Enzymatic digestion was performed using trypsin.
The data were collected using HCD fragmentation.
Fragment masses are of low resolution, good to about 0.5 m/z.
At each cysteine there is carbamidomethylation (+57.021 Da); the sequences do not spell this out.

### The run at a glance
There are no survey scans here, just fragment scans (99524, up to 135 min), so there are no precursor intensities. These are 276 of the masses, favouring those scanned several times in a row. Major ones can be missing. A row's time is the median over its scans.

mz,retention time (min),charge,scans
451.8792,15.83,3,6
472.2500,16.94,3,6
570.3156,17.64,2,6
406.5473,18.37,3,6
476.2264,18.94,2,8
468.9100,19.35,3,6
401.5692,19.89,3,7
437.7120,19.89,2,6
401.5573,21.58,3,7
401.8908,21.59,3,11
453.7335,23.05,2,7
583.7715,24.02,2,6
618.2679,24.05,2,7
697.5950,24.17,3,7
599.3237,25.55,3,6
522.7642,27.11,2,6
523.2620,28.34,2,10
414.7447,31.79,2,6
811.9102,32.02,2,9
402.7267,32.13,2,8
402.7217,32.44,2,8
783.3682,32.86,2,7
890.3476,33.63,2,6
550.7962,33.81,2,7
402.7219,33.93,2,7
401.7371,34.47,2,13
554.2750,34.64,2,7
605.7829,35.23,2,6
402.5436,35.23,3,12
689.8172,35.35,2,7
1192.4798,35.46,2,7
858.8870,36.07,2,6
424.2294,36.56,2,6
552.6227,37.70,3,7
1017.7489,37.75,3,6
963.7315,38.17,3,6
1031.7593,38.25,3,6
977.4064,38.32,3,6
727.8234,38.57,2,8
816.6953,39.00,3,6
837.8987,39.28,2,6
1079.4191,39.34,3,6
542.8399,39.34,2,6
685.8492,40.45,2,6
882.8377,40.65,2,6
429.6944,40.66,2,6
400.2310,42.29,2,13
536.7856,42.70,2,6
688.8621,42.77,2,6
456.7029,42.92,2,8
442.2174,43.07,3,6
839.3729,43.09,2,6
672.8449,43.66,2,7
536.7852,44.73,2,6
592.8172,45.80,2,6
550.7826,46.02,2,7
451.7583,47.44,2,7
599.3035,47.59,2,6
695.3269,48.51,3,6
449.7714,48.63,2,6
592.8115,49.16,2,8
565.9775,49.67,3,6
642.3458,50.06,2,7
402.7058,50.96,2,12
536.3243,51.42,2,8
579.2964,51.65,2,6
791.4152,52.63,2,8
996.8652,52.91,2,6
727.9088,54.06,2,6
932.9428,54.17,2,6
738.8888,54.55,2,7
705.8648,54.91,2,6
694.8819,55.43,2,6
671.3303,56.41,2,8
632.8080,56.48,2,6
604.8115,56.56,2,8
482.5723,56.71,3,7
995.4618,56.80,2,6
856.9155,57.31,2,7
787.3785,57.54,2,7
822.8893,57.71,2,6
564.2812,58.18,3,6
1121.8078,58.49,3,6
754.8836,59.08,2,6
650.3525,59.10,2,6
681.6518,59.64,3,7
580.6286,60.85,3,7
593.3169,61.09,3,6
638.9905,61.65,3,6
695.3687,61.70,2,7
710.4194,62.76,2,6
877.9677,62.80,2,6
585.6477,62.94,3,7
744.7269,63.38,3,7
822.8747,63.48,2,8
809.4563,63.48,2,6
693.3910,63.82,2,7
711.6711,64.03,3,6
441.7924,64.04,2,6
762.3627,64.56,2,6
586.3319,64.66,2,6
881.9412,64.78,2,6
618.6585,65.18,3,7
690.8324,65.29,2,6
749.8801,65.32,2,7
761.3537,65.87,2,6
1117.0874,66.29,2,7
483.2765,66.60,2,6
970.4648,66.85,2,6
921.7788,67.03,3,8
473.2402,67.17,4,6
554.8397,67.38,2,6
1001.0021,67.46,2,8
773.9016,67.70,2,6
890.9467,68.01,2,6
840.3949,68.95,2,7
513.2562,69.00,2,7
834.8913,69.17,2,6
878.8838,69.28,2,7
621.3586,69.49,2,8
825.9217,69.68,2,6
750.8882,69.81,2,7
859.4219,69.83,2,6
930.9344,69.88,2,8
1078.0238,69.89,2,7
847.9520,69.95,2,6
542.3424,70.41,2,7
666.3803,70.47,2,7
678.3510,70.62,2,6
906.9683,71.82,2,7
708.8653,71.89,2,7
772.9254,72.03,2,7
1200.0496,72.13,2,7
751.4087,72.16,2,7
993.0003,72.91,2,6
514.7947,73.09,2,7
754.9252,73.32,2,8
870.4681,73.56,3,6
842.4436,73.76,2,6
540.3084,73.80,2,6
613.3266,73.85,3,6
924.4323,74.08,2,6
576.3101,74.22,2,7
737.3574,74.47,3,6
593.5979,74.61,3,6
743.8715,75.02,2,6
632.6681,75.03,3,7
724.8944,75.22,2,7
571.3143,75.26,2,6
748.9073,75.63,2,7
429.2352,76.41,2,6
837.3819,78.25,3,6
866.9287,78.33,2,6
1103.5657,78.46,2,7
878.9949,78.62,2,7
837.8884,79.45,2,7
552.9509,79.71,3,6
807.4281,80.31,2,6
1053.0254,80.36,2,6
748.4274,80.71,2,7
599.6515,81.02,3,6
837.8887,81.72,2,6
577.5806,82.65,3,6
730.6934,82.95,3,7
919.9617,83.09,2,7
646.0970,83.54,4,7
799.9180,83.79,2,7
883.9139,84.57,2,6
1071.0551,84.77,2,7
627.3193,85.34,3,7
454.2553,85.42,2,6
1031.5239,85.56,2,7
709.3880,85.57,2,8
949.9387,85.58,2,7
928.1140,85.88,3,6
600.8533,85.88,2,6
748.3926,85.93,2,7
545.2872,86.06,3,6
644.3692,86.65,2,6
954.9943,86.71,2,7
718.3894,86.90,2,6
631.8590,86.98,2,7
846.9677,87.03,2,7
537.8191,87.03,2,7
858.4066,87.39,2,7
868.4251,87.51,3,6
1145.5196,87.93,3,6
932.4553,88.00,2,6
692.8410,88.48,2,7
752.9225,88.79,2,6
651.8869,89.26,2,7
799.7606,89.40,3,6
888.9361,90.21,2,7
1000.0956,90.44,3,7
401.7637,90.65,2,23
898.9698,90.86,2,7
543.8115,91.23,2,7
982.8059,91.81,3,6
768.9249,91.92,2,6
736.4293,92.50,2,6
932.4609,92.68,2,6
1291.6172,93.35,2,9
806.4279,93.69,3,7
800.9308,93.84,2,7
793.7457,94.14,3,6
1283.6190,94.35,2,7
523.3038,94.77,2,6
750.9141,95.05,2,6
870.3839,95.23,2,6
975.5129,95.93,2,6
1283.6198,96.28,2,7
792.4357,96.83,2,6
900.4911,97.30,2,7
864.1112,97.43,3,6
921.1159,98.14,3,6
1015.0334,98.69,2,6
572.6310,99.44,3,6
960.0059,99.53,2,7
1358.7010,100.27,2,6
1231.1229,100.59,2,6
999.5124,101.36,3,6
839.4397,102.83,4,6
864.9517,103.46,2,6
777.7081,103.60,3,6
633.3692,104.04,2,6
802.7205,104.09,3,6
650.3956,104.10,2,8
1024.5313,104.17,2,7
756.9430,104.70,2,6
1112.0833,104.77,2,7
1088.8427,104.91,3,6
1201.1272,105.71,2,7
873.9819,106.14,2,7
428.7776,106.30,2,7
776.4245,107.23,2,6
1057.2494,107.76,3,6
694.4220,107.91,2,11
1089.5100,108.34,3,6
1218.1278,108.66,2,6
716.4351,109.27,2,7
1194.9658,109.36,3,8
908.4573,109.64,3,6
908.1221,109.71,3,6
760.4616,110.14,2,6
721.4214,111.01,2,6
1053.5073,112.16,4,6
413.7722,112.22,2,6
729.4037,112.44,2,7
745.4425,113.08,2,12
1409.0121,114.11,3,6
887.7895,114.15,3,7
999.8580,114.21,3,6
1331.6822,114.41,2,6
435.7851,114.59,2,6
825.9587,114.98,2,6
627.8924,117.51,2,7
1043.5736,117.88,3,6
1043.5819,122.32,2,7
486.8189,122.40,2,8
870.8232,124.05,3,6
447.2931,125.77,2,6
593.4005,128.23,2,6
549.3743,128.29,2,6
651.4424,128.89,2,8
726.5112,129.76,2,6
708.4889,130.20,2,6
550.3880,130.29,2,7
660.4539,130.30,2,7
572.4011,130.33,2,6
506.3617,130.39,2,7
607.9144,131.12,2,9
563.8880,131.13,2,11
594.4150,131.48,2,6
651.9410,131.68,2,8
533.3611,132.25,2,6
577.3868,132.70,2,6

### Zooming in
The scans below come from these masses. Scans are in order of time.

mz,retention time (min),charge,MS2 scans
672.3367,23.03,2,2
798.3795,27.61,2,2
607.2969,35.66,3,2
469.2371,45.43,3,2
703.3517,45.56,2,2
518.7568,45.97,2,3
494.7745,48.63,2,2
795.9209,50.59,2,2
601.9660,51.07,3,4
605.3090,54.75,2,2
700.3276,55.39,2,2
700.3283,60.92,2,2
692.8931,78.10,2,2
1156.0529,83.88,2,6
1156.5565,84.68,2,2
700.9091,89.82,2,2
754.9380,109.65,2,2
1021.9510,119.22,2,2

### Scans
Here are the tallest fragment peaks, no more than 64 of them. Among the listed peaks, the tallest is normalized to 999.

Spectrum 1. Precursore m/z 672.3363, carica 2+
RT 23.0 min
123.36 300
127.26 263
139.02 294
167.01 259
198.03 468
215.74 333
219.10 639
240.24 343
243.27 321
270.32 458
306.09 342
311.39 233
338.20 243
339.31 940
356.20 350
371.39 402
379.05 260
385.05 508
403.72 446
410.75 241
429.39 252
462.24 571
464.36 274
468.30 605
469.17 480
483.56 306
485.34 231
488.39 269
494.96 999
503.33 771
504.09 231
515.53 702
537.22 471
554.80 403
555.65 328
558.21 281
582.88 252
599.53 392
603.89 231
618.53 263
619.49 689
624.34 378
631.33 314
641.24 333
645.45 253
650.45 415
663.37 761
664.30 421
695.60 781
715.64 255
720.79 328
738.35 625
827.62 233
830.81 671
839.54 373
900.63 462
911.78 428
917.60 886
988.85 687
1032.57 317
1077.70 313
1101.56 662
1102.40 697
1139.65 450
Ions assigned:
* 494.96 = y9^2+
* 339.31 = b3-NH3
* 917.60 = y8
* 503.33 = y4
* 663.37 = parent-H2O^2+
* 988.85 = y9
* 830.81 = y7
* 1101.56 = y10
* 356.20 = b3
* 243.27 = b2
* 631.33 = y5
* 338.20 = b3-H2O
* 485.34 = y4-H2O
Assignment: QNLASAQQEQAR - 98%

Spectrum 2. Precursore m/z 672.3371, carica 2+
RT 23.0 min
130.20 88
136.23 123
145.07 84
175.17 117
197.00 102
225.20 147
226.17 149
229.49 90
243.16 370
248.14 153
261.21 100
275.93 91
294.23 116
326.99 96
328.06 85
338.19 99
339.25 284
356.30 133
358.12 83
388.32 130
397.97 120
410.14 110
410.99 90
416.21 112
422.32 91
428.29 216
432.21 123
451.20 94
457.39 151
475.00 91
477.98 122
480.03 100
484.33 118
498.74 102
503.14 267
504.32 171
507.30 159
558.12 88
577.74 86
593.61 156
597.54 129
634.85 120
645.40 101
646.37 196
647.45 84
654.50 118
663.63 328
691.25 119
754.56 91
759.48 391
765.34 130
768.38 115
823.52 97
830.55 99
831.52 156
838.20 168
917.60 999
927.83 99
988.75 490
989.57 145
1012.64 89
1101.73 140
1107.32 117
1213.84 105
Same precursor as scan 1 and at about the same time. Shared peaks include scan 1's b2, b3, y4, y7, y8, y9 and y10.
Ions assigned:
* 917.60 = y8
* 988.75 = y9
* 759.48 = y6
* 243.16 = b2
* 663.63 = parent-H2O^2+
* 339.25 = b3-NH3
* 503.14 = y4
* 226.17 = b2-NH3
* 225.20 = b2-H2O
* 989.57 = y9 13C
* 1101.73 = y10
* 356.30 = b3
* 175.17 = y1
* 830.55 = y7
* 338.19 = b3-H2O
* 823.52 = b8-H2O
Assignment: QNLASAQQEQAR - 99%

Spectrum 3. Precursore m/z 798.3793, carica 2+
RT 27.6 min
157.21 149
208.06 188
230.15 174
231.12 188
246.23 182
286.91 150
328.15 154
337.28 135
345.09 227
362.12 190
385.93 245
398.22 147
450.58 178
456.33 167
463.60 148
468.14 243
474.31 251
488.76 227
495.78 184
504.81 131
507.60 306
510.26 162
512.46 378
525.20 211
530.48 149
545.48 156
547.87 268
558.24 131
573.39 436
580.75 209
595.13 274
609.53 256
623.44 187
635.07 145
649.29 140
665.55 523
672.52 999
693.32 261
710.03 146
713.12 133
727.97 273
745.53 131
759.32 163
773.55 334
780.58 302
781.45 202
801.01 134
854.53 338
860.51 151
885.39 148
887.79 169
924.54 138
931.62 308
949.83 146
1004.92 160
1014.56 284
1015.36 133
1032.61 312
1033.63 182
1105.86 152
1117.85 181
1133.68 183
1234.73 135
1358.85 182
Ions assigned:
* 672.52 = b6
* 665.55 = y6
* 573.39 = b5
* 773.55 = b7
* 1032.61 = b10
* 931.62 = b9
* 1014.56 = b10-H2O
* 474.31 = b4
* 362.12 = y3
* 231.12 = y2-NH3
* 1133.68 = b11
* 1033.63 = b10 13C
* 230.15 = y2-H2O
* 456.33 = b4-H2O
* 545.48 = a5
* 924.54 = y9
* 1234.73 = b12
* 1015.36 = b10-H2O 13C
* 745.53 = a7
Assignment: RDTTVVTGTTTTNND - 99%

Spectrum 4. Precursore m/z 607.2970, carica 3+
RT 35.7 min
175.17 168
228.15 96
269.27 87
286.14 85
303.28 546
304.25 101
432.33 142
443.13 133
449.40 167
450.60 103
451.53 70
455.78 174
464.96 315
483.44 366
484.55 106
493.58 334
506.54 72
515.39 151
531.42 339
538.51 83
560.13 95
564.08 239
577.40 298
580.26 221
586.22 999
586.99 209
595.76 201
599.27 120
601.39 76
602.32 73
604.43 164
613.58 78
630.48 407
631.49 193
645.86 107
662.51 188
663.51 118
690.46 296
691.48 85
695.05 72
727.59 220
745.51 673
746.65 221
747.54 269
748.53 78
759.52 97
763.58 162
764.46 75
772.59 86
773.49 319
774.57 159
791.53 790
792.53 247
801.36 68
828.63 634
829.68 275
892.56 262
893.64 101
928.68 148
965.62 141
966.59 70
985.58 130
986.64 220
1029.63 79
Ions assigned:
* 791.53 = b6
* 745.51 = y6
* 303.28 = y2
* 630.48 = y5
* 531.42 = y4
* 773.49 = b6-H2O
* 464.96 = b7^2+
* 577.40 = b4
* 690.46 = b5
* 892.56 = y7
* 792.53 = b6 13C
* 746.65 = y6 13C
* 595.76 = b9^2+
* 631.49 = y5 13C
* 662.51 = a5
* 175.17 = y1
* 449.40 = b3
* 774.57 = b6-H2O 13C
* 515.39 = y8^2+
* 928.68 = b7
* 432.33 = y3
* 893.64 = y7 13C
* 759.52 = b12^2+
* 691.48 = b5 13C
* 538.51 = b8^2+
* 1029.63 = y8
* 601.39 = parent-H2O^3+
* 506.54 = y8-H2O^2+
* 695.05 = b11^2+
Assignment: RYEQLTHM[Oxidation]DVVEQR - 99%

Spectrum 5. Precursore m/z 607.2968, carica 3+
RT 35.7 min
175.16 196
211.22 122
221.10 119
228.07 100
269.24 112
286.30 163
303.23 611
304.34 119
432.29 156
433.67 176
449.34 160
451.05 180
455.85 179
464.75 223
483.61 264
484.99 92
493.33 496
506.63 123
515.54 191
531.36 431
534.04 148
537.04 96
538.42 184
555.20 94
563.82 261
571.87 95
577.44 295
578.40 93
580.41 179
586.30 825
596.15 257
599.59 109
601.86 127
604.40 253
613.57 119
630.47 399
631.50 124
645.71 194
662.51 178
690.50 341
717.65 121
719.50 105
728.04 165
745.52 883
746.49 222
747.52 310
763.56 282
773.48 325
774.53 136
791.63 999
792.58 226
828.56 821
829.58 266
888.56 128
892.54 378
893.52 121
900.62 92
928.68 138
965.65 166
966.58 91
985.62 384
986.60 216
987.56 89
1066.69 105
Same precursor as scan 4 and at about the same time. Recurring here: that scan's y1, y2, y3, y4, y5, y6, y7 and y8^2+.
Ions assigned:
* 791.63 = b6
* 745.52 = y6
* 303.23 = y2
* 531.36 = y4
* 630.47 = y5
* 892.54 = y7
* 690.50 = b5
* 773.48 = b6-H2O
* 577.44 = b4
* 763.56 = a6
* 596.15 = b9^2+
* 792.58 = b6 13C
* 464.75 = b7^2+
* 746.49 = y6 13C
* 175.16 = y1
* 645.71 = b10^2+
* 515.54 = y8^2+
* 538.42 = b8^2+
* 455.85 = b7-H2O^2+
* 662.51 = a5
* 286.30 = y2-NH3
* 449.34 = b3
* 432.29 = y3
* 928.68 = b7
* 631.50 = y5 13C
* 893.52 = y7 13C
* 578.40 = b4 13C
Assignment: RYEQLTHM[Oxidation]DVVEQR - 99%

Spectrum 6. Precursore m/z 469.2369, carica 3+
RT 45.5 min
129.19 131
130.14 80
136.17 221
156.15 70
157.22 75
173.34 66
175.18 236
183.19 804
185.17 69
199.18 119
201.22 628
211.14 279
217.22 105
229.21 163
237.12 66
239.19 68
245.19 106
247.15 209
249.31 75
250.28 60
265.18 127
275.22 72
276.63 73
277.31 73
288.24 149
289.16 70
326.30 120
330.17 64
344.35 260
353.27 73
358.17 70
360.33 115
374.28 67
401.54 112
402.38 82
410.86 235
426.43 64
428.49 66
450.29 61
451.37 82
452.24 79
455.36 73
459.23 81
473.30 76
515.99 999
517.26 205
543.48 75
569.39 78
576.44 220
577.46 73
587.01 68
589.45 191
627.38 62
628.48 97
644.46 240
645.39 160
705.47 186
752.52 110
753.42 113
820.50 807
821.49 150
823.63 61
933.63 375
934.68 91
Ions assigned:
* 515.99 = y9^2+
* 820.50 = y7
* 201.22 = a2
* 933.63 = y8
* 211.14 = b2-H2O
* 344.35 = y6-H2O^2+ or y9^3+
* 175.18 = y1
* 410.86 = y7^2+
* 576.44 = y5
* 589.45 = y10^2+
* 705.47 = y6
* 229.21 = b2
* 821.49 = y7 13C
* 360.33 = y3
* 934.68 = y8 13C
* 459.23 = b8^2+
* 473.30 = b4
* 157.22 = y1-H2O
* 353.27 = y6^2+
* 577.46 = y5 13C
* 455.36 = b4-H2O
* 450.29 = b8-H2O^2+
Assignment: EVFPIDESEKGR - 99%

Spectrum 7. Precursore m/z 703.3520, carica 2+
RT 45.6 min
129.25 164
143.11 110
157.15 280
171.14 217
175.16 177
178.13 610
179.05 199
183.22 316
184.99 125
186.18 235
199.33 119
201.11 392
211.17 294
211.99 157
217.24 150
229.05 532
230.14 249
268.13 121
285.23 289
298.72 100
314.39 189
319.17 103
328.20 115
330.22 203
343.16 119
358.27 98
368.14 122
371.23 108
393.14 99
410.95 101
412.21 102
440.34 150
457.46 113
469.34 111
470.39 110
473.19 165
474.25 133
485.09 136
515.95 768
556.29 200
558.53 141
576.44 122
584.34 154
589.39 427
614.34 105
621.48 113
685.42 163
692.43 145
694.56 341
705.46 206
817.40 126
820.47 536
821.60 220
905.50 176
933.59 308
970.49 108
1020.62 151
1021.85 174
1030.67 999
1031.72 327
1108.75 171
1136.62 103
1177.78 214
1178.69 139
Same neutral mass as scan 6, in a different charge state and at about the same time. Recurring here: that scan's y1, y5, y6, y7, y7^2+, y8, y9^2+ and y10^2+.
Ions assigned:
* 1030.67 = y9
* 515.95 = y9^2+
* 820.47 = y7
* 229.05 = b2
* 589.39 = y10^2+
* 201.11 = a2
* 694.56 = parent-H2O^2+
* 1031.72 = y9 13C
* 933.59 = y8
* 211.17 = b2-H2O
* 157.15 = y1-H2O
* 821.60 = y7 13C
* 1177.78 = y10
* 705.46 = y6
* 175.16 = y1
* 473.19 = b4
* 1178.69 = y10 13C
* 576.44 = y5
* 410.95 = y7^2+
* 358.27 = b3-H2O
Assignment: EVFPIDESEKGR - 99%

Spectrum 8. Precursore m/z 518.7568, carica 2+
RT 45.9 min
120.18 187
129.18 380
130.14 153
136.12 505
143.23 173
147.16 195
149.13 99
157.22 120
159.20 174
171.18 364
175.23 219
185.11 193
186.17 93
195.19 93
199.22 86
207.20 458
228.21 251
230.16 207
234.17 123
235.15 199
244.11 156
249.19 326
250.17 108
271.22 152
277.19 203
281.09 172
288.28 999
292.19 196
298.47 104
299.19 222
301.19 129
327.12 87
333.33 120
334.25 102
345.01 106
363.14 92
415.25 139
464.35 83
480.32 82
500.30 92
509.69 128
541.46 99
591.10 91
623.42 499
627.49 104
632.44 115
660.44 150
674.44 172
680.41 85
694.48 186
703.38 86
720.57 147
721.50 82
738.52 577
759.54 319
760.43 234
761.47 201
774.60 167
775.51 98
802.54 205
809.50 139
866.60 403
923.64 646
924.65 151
Ions assigned:
* 288.28 = y2
* 923.64 = y9
* 738.52 = y6
* 136.12 = imm(Y)
* 623.42 = y5
* 866.60 = y8
* 171.18 = b2
* 228.21 = b3
* 299.19 = b4
* 175.23 = y1
* 143.23 = a2
* 271.22 = a4 or y2-NH3
* 924.65 = y9 13C
* 809.50 = y7
* 157.22 = y1-H2O
Assignment: LGGADGYDIR - 99%

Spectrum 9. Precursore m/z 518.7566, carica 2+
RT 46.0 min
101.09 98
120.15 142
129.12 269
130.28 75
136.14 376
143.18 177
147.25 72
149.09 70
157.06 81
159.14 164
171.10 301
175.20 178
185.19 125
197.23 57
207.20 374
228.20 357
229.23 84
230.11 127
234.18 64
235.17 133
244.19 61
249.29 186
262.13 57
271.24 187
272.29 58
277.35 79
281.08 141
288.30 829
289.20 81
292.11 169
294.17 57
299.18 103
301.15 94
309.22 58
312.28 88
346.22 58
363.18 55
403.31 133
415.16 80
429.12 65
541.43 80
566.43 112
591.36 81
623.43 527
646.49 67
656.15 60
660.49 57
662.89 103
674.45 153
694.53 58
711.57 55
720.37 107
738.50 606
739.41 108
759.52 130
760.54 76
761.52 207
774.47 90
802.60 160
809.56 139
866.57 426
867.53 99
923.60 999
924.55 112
Same precursor as scan 8 and at about the same time. Shared peaks include scan 8's b4, y1, y2, y5, y6, y7, y8 and y9.
Ions assigned:
* 923.60 = y9
* 288.30 = y2
* 738.50 = y6
* 623.43 = y5
* 866.57 = y8
* 136.14 = imm(Y)
* 228.20 = b3
* 171.10 = b2
* 271.24 = a4 or y2-NH3
* 175.20 = y1
* 143.18 = a2
* 809.56 = y7
* 403.31 = y3
* 924.55 = y9 13C
* 566.43 = y4
* 739.41 = y6 13C
* 299.18 = b4
* 867.53 = y8 13C
* 312.28 = y5^2+
Assignment: LGGADGYDIR - 99%

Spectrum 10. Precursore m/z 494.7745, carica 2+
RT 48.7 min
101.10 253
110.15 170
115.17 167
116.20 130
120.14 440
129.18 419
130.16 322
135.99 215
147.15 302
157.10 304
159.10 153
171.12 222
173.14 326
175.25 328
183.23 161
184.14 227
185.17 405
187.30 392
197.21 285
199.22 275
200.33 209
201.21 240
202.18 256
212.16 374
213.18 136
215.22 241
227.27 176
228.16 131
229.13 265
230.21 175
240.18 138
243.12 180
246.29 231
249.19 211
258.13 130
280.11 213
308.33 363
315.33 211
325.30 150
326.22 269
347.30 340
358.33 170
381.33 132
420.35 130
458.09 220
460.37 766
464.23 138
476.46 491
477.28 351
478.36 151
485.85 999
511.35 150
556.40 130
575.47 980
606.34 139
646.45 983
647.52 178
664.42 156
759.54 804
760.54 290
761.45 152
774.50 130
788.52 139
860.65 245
Ions assigned:
* 485.85 = parent-H2O^2+
* 646.45 = y6
* 575.47 = y5
* 759.54 = y7
* 460.37 = y4
* 212.16 = b2-H2O
* 347.30 = y3
* 175.25 = y1
* 157.10 = y1-H2O
* 760.54 = y7 13C
* 326.22 = b3-NH3
* 202.18 = a2
* 101.10 = a1
* 860.65 = y8
* 246.29 = y2
* 315.33 = a3
* 647.52 = y6 13C
* 230.21 = b2
* 325.30 = b3-H2O
* 511.35 = b5-H2O
Assignment: QTLADLTAR - 99%

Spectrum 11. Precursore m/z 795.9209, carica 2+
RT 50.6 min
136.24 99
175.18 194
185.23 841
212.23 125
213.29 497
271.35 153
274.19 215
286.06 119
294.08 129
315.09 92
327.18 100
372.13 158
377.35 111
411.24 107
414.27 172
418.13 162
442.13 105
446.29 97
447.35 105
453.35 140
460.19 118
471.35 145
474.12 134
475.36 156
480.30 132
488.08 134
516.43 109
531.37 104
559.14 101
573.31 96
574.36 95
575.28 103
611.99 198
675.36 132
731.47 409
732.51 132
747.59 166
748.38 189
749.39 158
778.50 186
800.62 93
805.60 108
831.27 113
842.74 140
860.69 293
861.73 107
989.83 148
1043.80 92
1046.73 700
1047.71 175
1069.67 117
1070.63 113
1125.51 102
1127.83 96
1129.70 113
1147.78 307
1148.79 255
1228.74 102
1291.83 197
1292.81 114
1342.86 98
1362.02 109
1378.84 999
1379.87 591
Ions assigned:
* 1378.84 = y14
* 185.23 = a2
* 1046.73 = y10
* 1379.87 = y14 13C
* 213.29 = b2
* 731.47 = b8
* 1147.78 = y11
* 860.69 = y8
* 1148.79 = y11 13C
* 1291.83 = y13
* 175.18 = y1
* 1047.71 = y10 13C
* 989.83 = y9
* 732.51 = b8 13C
* 1292.81 = y13 13C
* 1129.70 = y11-H2O
* 861.73 = y8 13C
Assignment: IVSGSTGEEGTVSIVR - 99%

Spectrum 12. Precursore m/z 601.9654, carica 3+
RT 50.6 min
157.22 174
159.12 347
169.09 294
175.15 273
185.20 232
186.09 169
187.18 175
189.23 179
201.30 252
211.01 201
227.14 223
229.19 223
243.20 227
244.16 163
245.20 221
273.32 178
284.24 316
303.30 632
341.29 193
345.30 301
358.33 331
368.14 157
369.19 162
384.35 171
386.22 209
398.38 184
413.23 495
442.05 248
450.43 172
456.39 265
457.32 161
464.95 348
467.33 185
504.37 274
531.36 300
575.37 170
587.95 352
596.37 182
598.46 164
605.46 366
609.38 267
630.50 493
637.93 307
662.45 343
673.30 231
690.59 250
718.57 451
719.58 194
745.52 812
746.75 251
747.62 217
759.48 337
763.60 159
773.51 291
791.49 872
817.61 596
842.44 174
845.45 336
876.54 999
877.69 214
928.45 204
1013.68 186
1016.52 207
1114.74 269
Compared with scan 5, the neutral mass is about 15.99 Da lighter. The peaks in common include that scan's b6, b7, b7^2+, y1, y2, y4, y5 and y6. Moved by the same mass, divided by the ion's charge: scan 5's b9^2+ to 587.95, y7 to 876.54.
Ions assigned:
* 876.54 = y7
* 791.49 = b6
* 745.52 = y6
* 303.30 = y2
* 630.50 = y5
* 587.95 = b9^2+
* 464.95 = b7^2+
* 531.36 = y4
* 773.51 = b6-H2O
* 175.15 = y1
* 1114.74 = y9
* 690.59 = b5
* 877.69 = y7 13C
* 928.45 = b7
* 1013.68 = y8
* 596.37 = parent-H2O^3+
* 157.22 = y1-H2O
Assignment: RYEQLTHMDVVEQR - 99%

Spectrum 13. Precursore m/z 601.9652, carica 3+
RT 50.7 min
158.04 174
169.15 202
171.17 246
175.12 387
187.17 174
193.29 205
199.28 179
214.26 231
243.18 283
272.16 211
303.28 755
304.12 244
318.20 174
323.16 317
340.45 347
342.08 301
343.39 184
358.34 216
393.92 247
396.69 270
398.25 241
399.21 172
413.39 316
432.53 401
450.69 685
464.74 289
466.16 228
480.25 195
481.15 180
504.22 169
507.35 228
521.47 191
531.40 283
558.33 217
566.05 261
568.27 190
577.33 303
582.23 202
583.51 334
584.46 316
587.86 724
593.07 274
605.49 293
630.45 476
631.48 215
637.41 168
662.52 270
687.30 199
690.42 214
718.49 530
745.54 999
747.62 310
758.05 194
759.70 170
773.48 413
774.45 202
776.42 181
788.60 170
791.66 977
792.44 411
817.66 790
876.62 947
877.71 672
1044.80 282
The same precursor as scan 12 and at about the same time. Recurring here: that scan's b7^2+, b9^2+, y1, y2, y4, y5, y6 and y7.
Ions assigned:
* 745.54 = y6
* 791.66 = b6
* 876.62 = y7
* 303.28 = y2
* 587.86 = b9^2+
* 877.71 = y7 13C
* 630.45 = y5
* 773.48 = b6-H2O
* 432.53 = y3
* 175.12 = y1
* 577.33 = b4
* 464.74 = b7^2+
* 531.40 = y4
* 507.35 = y8^2+
* 631.48 = y5 13C
* 690.42 = b5
* 774.45 = b6-H2O 13C
* 687.30 = b11^2+
* 521.47 = b8-H2O^2+
* 637.41 = b10^2+
Assignment: RYEQLTHMDVVEQR - 99%

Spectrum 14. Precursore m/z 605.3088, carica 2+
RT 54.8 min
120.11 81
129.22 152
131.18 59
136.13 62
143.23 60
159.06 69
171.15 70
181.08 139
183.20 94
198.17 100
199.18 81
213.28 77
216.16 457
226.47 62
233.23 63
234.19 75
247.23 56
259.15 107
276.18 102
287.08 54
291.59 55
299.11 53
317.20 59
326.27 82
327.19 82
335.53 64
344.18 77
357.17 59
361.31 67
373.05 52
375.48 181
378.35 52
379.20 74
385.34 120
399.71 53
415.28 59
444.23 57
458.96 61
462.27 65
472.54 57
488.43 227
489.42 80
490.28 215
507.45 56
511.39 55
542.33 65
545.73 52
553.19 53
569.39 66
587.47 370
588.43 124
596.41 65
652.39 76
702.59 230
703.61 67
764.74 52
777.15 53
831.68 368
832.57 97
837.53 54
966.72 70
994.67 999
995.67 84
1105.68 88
Ions assigned:
* 994.67 = y8
* 216.16 = b2
* 587.47 = y5
* 831.68 = y7
* 702.59 = y6
* 488.43 = y4
* 490.28 = b4-H2O
* 375.48 = y3
* 588.43 = y5 13C
* 259.15 = y2-NH3
* 276.18 = y2
* 198.17 = b2-H2O
* 832.57 = y7 13C
* 1105.68 = y9-NH3
* 995.67 = y8 13C
* 489.42 = y4 13C
* 379.20 = b3
* 703.61 = y6 13C
* 361.31 = b3-H2O
* 569.39 = y5-H2O
* 596.41 = parent-H2O^2+
* 136.13 = imm(Y)
Assignment: SQYEDVLVTR - 99%

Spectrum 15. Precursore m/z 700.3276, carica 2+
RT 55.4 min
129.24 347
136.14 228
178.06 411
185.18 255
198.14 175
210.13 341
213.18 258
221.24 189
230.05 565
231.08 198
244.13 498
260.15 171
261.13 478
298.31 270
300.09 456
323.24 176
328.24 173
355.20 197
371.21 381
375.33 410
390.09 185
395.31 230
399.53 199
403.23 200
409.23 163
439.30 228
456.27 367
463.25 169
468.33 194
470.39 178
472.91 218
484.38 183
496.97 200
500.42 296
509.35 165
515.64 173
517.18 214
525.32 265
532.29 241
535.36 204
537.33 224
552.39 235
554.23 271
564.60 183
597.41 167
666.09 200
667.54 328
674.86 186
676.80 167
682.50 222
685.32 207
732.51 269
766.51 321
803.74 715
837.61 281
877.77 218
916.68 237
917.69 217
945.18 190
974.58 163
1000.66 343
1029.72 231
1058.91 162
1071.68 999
Ions assigned:
* 1071.68 = y9
* 230.05 = b3
* 261.13 = y2
* 129.24 = y1-H2O
* 1000.66 = y8
* 667.54 = y5
* 766.51 = y6
* 837.61 = y7
* 552.39 = y4
* 136.14 = imm(Y)
* 535.36 = y4-NH3 or a6
Assignment: DGGVAYAVDQYNK - 99%

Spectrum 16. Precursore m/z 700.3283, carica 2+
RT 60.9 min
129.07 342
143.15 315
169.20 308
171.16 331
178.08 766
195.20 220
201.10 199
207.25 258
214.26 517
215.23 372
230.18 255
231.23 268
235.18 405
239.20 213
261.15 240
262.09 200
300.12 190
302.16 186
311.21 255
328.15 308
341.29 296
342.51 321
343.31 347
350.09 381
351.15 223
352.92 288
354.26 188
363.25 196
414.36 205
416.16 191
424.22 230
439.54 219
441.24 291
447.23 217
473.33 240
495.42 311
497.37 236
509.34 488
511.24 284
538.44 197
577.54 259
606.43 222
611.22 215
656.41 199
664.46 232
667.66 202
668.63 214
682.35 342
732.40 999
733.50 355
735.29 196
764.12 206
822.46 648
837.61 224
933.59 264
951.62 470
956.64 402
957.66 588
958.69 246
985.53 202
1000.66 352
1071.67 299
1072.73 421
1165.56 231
Same precursor as scan 15, but 6 min later. The peaks in common include that scan's b3, y2, y5, y7, y8 and y9.
Ions assigned:
* 1000.66 = y8
* 129.07 = y1-H2O
* 1071.67 = y9
* 230.18 = b3
* 311.21 = b4-H2O
* 261.15 = y2
* 424.22 = y3
* 837.61 = y7
* 667.66 = y5
Assignment: DGGVAYAVDQYNK - 90%

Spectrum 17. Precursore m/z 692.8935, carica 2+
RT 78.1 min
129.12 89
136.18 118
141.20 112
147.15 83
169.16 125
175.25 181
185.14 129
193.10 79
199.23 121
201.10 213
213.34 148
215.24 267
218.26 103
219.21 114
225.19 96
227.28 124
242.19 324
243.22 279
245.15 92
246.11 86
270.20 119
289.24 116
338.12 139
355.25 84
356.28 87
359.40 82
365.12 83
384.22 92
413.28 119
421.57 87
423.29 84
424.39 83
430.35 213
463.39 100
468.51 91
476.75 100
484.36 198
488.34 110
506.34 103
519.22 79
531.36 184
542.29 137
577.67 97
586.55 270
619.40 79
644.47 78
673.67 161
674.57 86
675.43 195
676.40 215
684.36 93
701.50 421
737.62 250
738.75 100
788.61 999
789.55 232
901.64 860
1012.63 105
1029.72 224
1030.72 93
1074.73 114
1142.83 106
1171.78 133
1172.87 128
Ions assigned:
* 788.61 = y8
* 901.64 = y9
* 701.50 = y7
* 243.22 = b2
* 215.24 = a2
* 789.55 = y8 13C
* 1029.72 = y10
* 430.35 = y4
* 484.36 = b4
* 531.36 = y5
* 175.25 = y1
* 413.28 = y4-NH3
* 1142.83 = y11
* 1012.63 = y10-NH3
* 225.19 = b2-H2O
* 1030.72 = y10 13C
* 356.28 = b3
* 619.40 = y12-H2O^2+
* 644.47 = y6
Assignment: ELLQLSGITPSAR - 99%

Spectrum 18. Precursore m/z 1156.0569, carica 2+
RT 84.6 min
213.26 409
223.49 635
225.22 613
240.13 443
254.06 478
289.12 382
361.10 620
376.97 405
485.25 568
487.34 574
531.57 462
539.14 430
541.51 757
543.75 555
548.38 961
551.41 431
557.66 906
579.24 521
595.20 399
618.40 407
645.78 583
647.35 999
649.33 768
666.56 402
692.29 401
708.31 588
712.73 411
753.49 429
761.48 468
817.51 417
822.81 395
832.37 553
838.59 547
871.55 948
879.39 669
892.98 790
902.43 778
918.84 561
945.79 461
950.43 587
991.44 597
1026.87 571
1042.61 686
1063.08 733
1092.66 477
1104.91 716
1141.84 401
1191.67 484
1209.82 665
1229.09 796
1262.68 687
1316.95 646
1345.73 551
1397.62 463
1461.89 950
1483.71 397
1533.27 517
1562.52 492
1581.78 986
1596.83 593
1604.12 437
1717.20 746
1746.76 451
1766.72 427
Ions assigned:
* 647.35 = y6
* 548.38 = y5
* 1461.89 = y15
* 1717.20 = y18
* 361.10 = b4
* 708.31 = b7
* 832.37 = b9-H2O
* 761.48 = b8-H2O
* 945.79 = y10
* 1604.12 = y17
* 817.51 = y8
* 595.20 = b6
Assignment: TSDGYALAAEATTNGAGLVADSQK - 90%

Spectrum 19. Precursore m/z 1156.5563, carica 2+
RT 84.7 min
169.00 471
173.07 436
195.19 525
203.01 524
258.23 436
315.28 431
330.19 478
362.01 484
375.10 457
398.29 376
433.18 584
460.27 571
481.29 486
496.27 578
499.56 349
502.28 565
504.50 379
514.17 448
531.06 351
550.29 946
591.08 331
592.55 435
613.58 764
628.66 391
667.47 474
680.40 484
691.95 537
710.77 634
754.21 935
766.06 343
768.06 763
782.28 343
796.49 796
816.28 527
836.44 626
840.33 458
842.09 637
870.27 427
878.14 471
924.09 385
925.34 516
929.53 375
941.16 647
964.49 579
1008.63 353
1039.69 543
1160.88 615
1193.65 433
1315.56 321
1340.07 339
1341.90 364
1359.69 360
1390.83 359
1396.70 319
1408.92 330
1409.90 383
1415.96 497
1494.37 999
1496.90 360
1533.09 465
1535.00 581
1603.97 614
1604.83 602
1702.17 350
Ions assigned:
* 1160.88 = y12
* 1603.97 = y17
* 1604.83 = y17 13C
* 1533.09 = y16
Assignment: TSDGYALAAEATTNGAGLVADSQK selected as M+1 - 30%

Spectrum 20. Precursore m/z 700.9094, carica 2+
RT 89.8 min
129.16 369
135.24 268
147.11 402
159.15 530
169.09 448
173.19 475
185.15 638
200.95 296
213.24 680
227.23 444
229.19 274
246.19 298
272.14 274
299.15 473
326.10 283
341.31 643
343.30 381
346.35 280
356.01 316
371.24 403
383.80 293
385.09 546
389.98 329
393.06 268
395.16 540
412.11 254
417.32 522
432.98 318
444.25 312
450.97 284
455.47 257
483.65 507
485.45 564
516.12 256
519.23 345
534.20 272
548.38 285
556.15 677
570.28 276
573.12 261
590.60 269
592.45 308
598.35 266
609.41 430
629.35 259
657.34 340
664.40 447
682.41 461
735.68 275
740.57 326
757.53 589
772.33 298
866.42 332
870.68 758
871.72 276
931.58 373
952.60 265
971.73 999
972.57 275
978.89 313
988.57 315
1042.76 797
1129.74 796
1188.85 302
Ions assigned:
* 971.73 = y9
* 1042.76 = y10
* 1129.74 = y11
* 870.68 = y8
* 341.31 = b4-H2O
* 757.53 = y7
* 159.15 = b2
* 417.32 = y4
* 147.11 = y1
* 129.16 = y1-H2O
* 346.35 = y3
* 871.72 = y8 13C
* 972.57 = y9 13C
* 272.14 = b3
* 629.35 = y6
Assignment: SALSATLQIVAAQK - 99%

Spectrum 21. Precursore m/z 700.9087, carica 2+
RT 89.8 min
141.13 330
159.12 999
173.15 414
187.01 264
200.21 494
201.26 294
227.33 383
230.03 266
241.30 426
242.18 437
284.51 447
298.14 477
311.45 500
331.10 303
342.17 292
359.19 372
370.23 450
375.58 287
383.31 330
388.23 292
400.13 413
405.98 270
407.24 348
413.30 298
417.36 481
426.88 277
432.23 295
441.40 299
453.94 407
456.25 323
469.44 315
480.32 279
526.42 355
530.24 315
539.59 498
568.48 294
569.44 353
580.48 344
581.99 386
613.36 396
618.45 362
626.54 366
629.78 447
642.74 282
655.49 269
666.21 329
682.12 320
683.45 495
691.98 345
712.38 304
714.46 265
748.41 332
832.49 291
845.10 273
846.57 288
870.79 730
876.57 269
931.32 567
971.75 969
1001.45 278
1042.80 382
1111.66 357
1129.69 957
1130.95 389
The same precursor as scan 20 and at about the same time. Shared peaks include scan 20's b2, y4, y8, y9, y10 and y11.
Ions assigned:
* 159.12 = b2
* 971.75 = y9
* 1129.69 = y11
* 870.79 = y8
* 417.36 = y4
* 1042.80 = y10
* 359.19 = b4
* 691.98 = parent-H2O^2+
* 141.13 = b2-H2O
Assignment: SALSATLQIVAAQK - 98%

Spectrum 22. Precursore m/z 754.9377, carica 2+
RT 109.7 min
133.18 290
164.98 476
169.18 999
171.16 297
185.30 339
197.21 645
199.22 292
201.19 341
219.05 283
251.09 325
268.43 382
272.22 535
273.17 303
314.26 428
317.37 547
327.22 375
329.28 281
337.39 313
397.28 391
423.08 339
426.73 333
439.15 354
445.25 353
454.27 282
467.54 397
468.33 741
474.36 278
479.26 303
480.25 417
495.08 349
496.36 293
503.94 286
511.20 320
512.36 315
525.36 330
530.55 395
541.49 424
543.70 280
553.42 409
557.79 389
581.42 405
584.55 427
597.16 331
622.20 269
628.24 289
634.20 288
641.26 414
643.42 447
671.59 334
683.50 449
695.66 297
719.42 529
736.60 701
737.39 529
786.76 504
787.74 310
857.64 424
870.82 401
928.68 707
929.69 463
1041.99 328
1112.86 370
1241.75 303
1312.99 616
Ions assigned:
* 169.18 = a2
* 468.33 = b5
* 928.68 = y10
* 197.21 = b2
* 1312.99 = y14
* 317.37 = y3
* 786.76 = y8
* 929.69 = y10 13C
* 857.64 = y9
* 581.42 = b6
* 397.28 = b4
* 268.43 = b3
* 1112.86 = y12
* 671.59 = y7
* 787.74 = y8 13C
* 1241.75 = y13
Assignment: PVAEAIAADLGAIGIK - 99%

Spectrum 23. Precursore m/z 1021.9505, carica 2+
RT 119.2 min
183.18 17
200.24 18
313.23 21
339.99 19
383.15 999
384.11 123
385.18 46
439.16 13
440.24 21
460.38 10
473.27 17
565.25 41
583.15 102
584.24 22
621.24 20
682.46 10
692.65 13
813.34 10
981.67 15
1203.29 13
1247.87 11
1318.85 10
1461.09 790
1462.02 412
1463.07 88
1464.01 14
Ions assigned: -
Assignment: not identified

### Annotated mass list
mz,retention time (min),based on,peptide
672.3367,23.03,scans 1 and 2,QNLASAQQEQAR
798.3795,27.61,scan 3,RDTTVVTGTTTTNND
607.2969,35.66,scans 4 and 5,RYEQLTHM[Oxidation]DVVEQR
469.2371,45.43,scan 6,EVFPIDESEKGR
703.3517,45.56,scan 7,EVFPIDESEKGR
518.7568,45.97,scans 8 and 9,LGGADGYDIR
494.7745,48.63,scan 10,QTLADLTAR
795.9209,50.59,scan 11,IVSGSTGEEGTVSIVR
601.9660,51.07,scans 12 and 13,RYEQLTHMDVVEQR
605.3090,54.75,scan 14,SQYEDVLVTR
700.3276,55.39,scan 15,DGGVAYAVDQYNK
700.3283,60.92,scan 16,DGGVAYAVDQYNK
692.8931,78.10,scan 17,ELLQLSGITPSAR
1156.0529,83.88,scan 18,TSDGYALAAEATTNGAGLVADSQK
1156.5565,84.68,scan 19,TSDGYALAAEATTNGAGLVADSQK selected as M+1 (only a guess)
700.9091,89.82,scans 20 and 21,SALSATLQIVAAQK
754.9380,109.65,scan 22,PVAEAIAADLGAIGIK
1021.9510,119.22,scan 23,unknown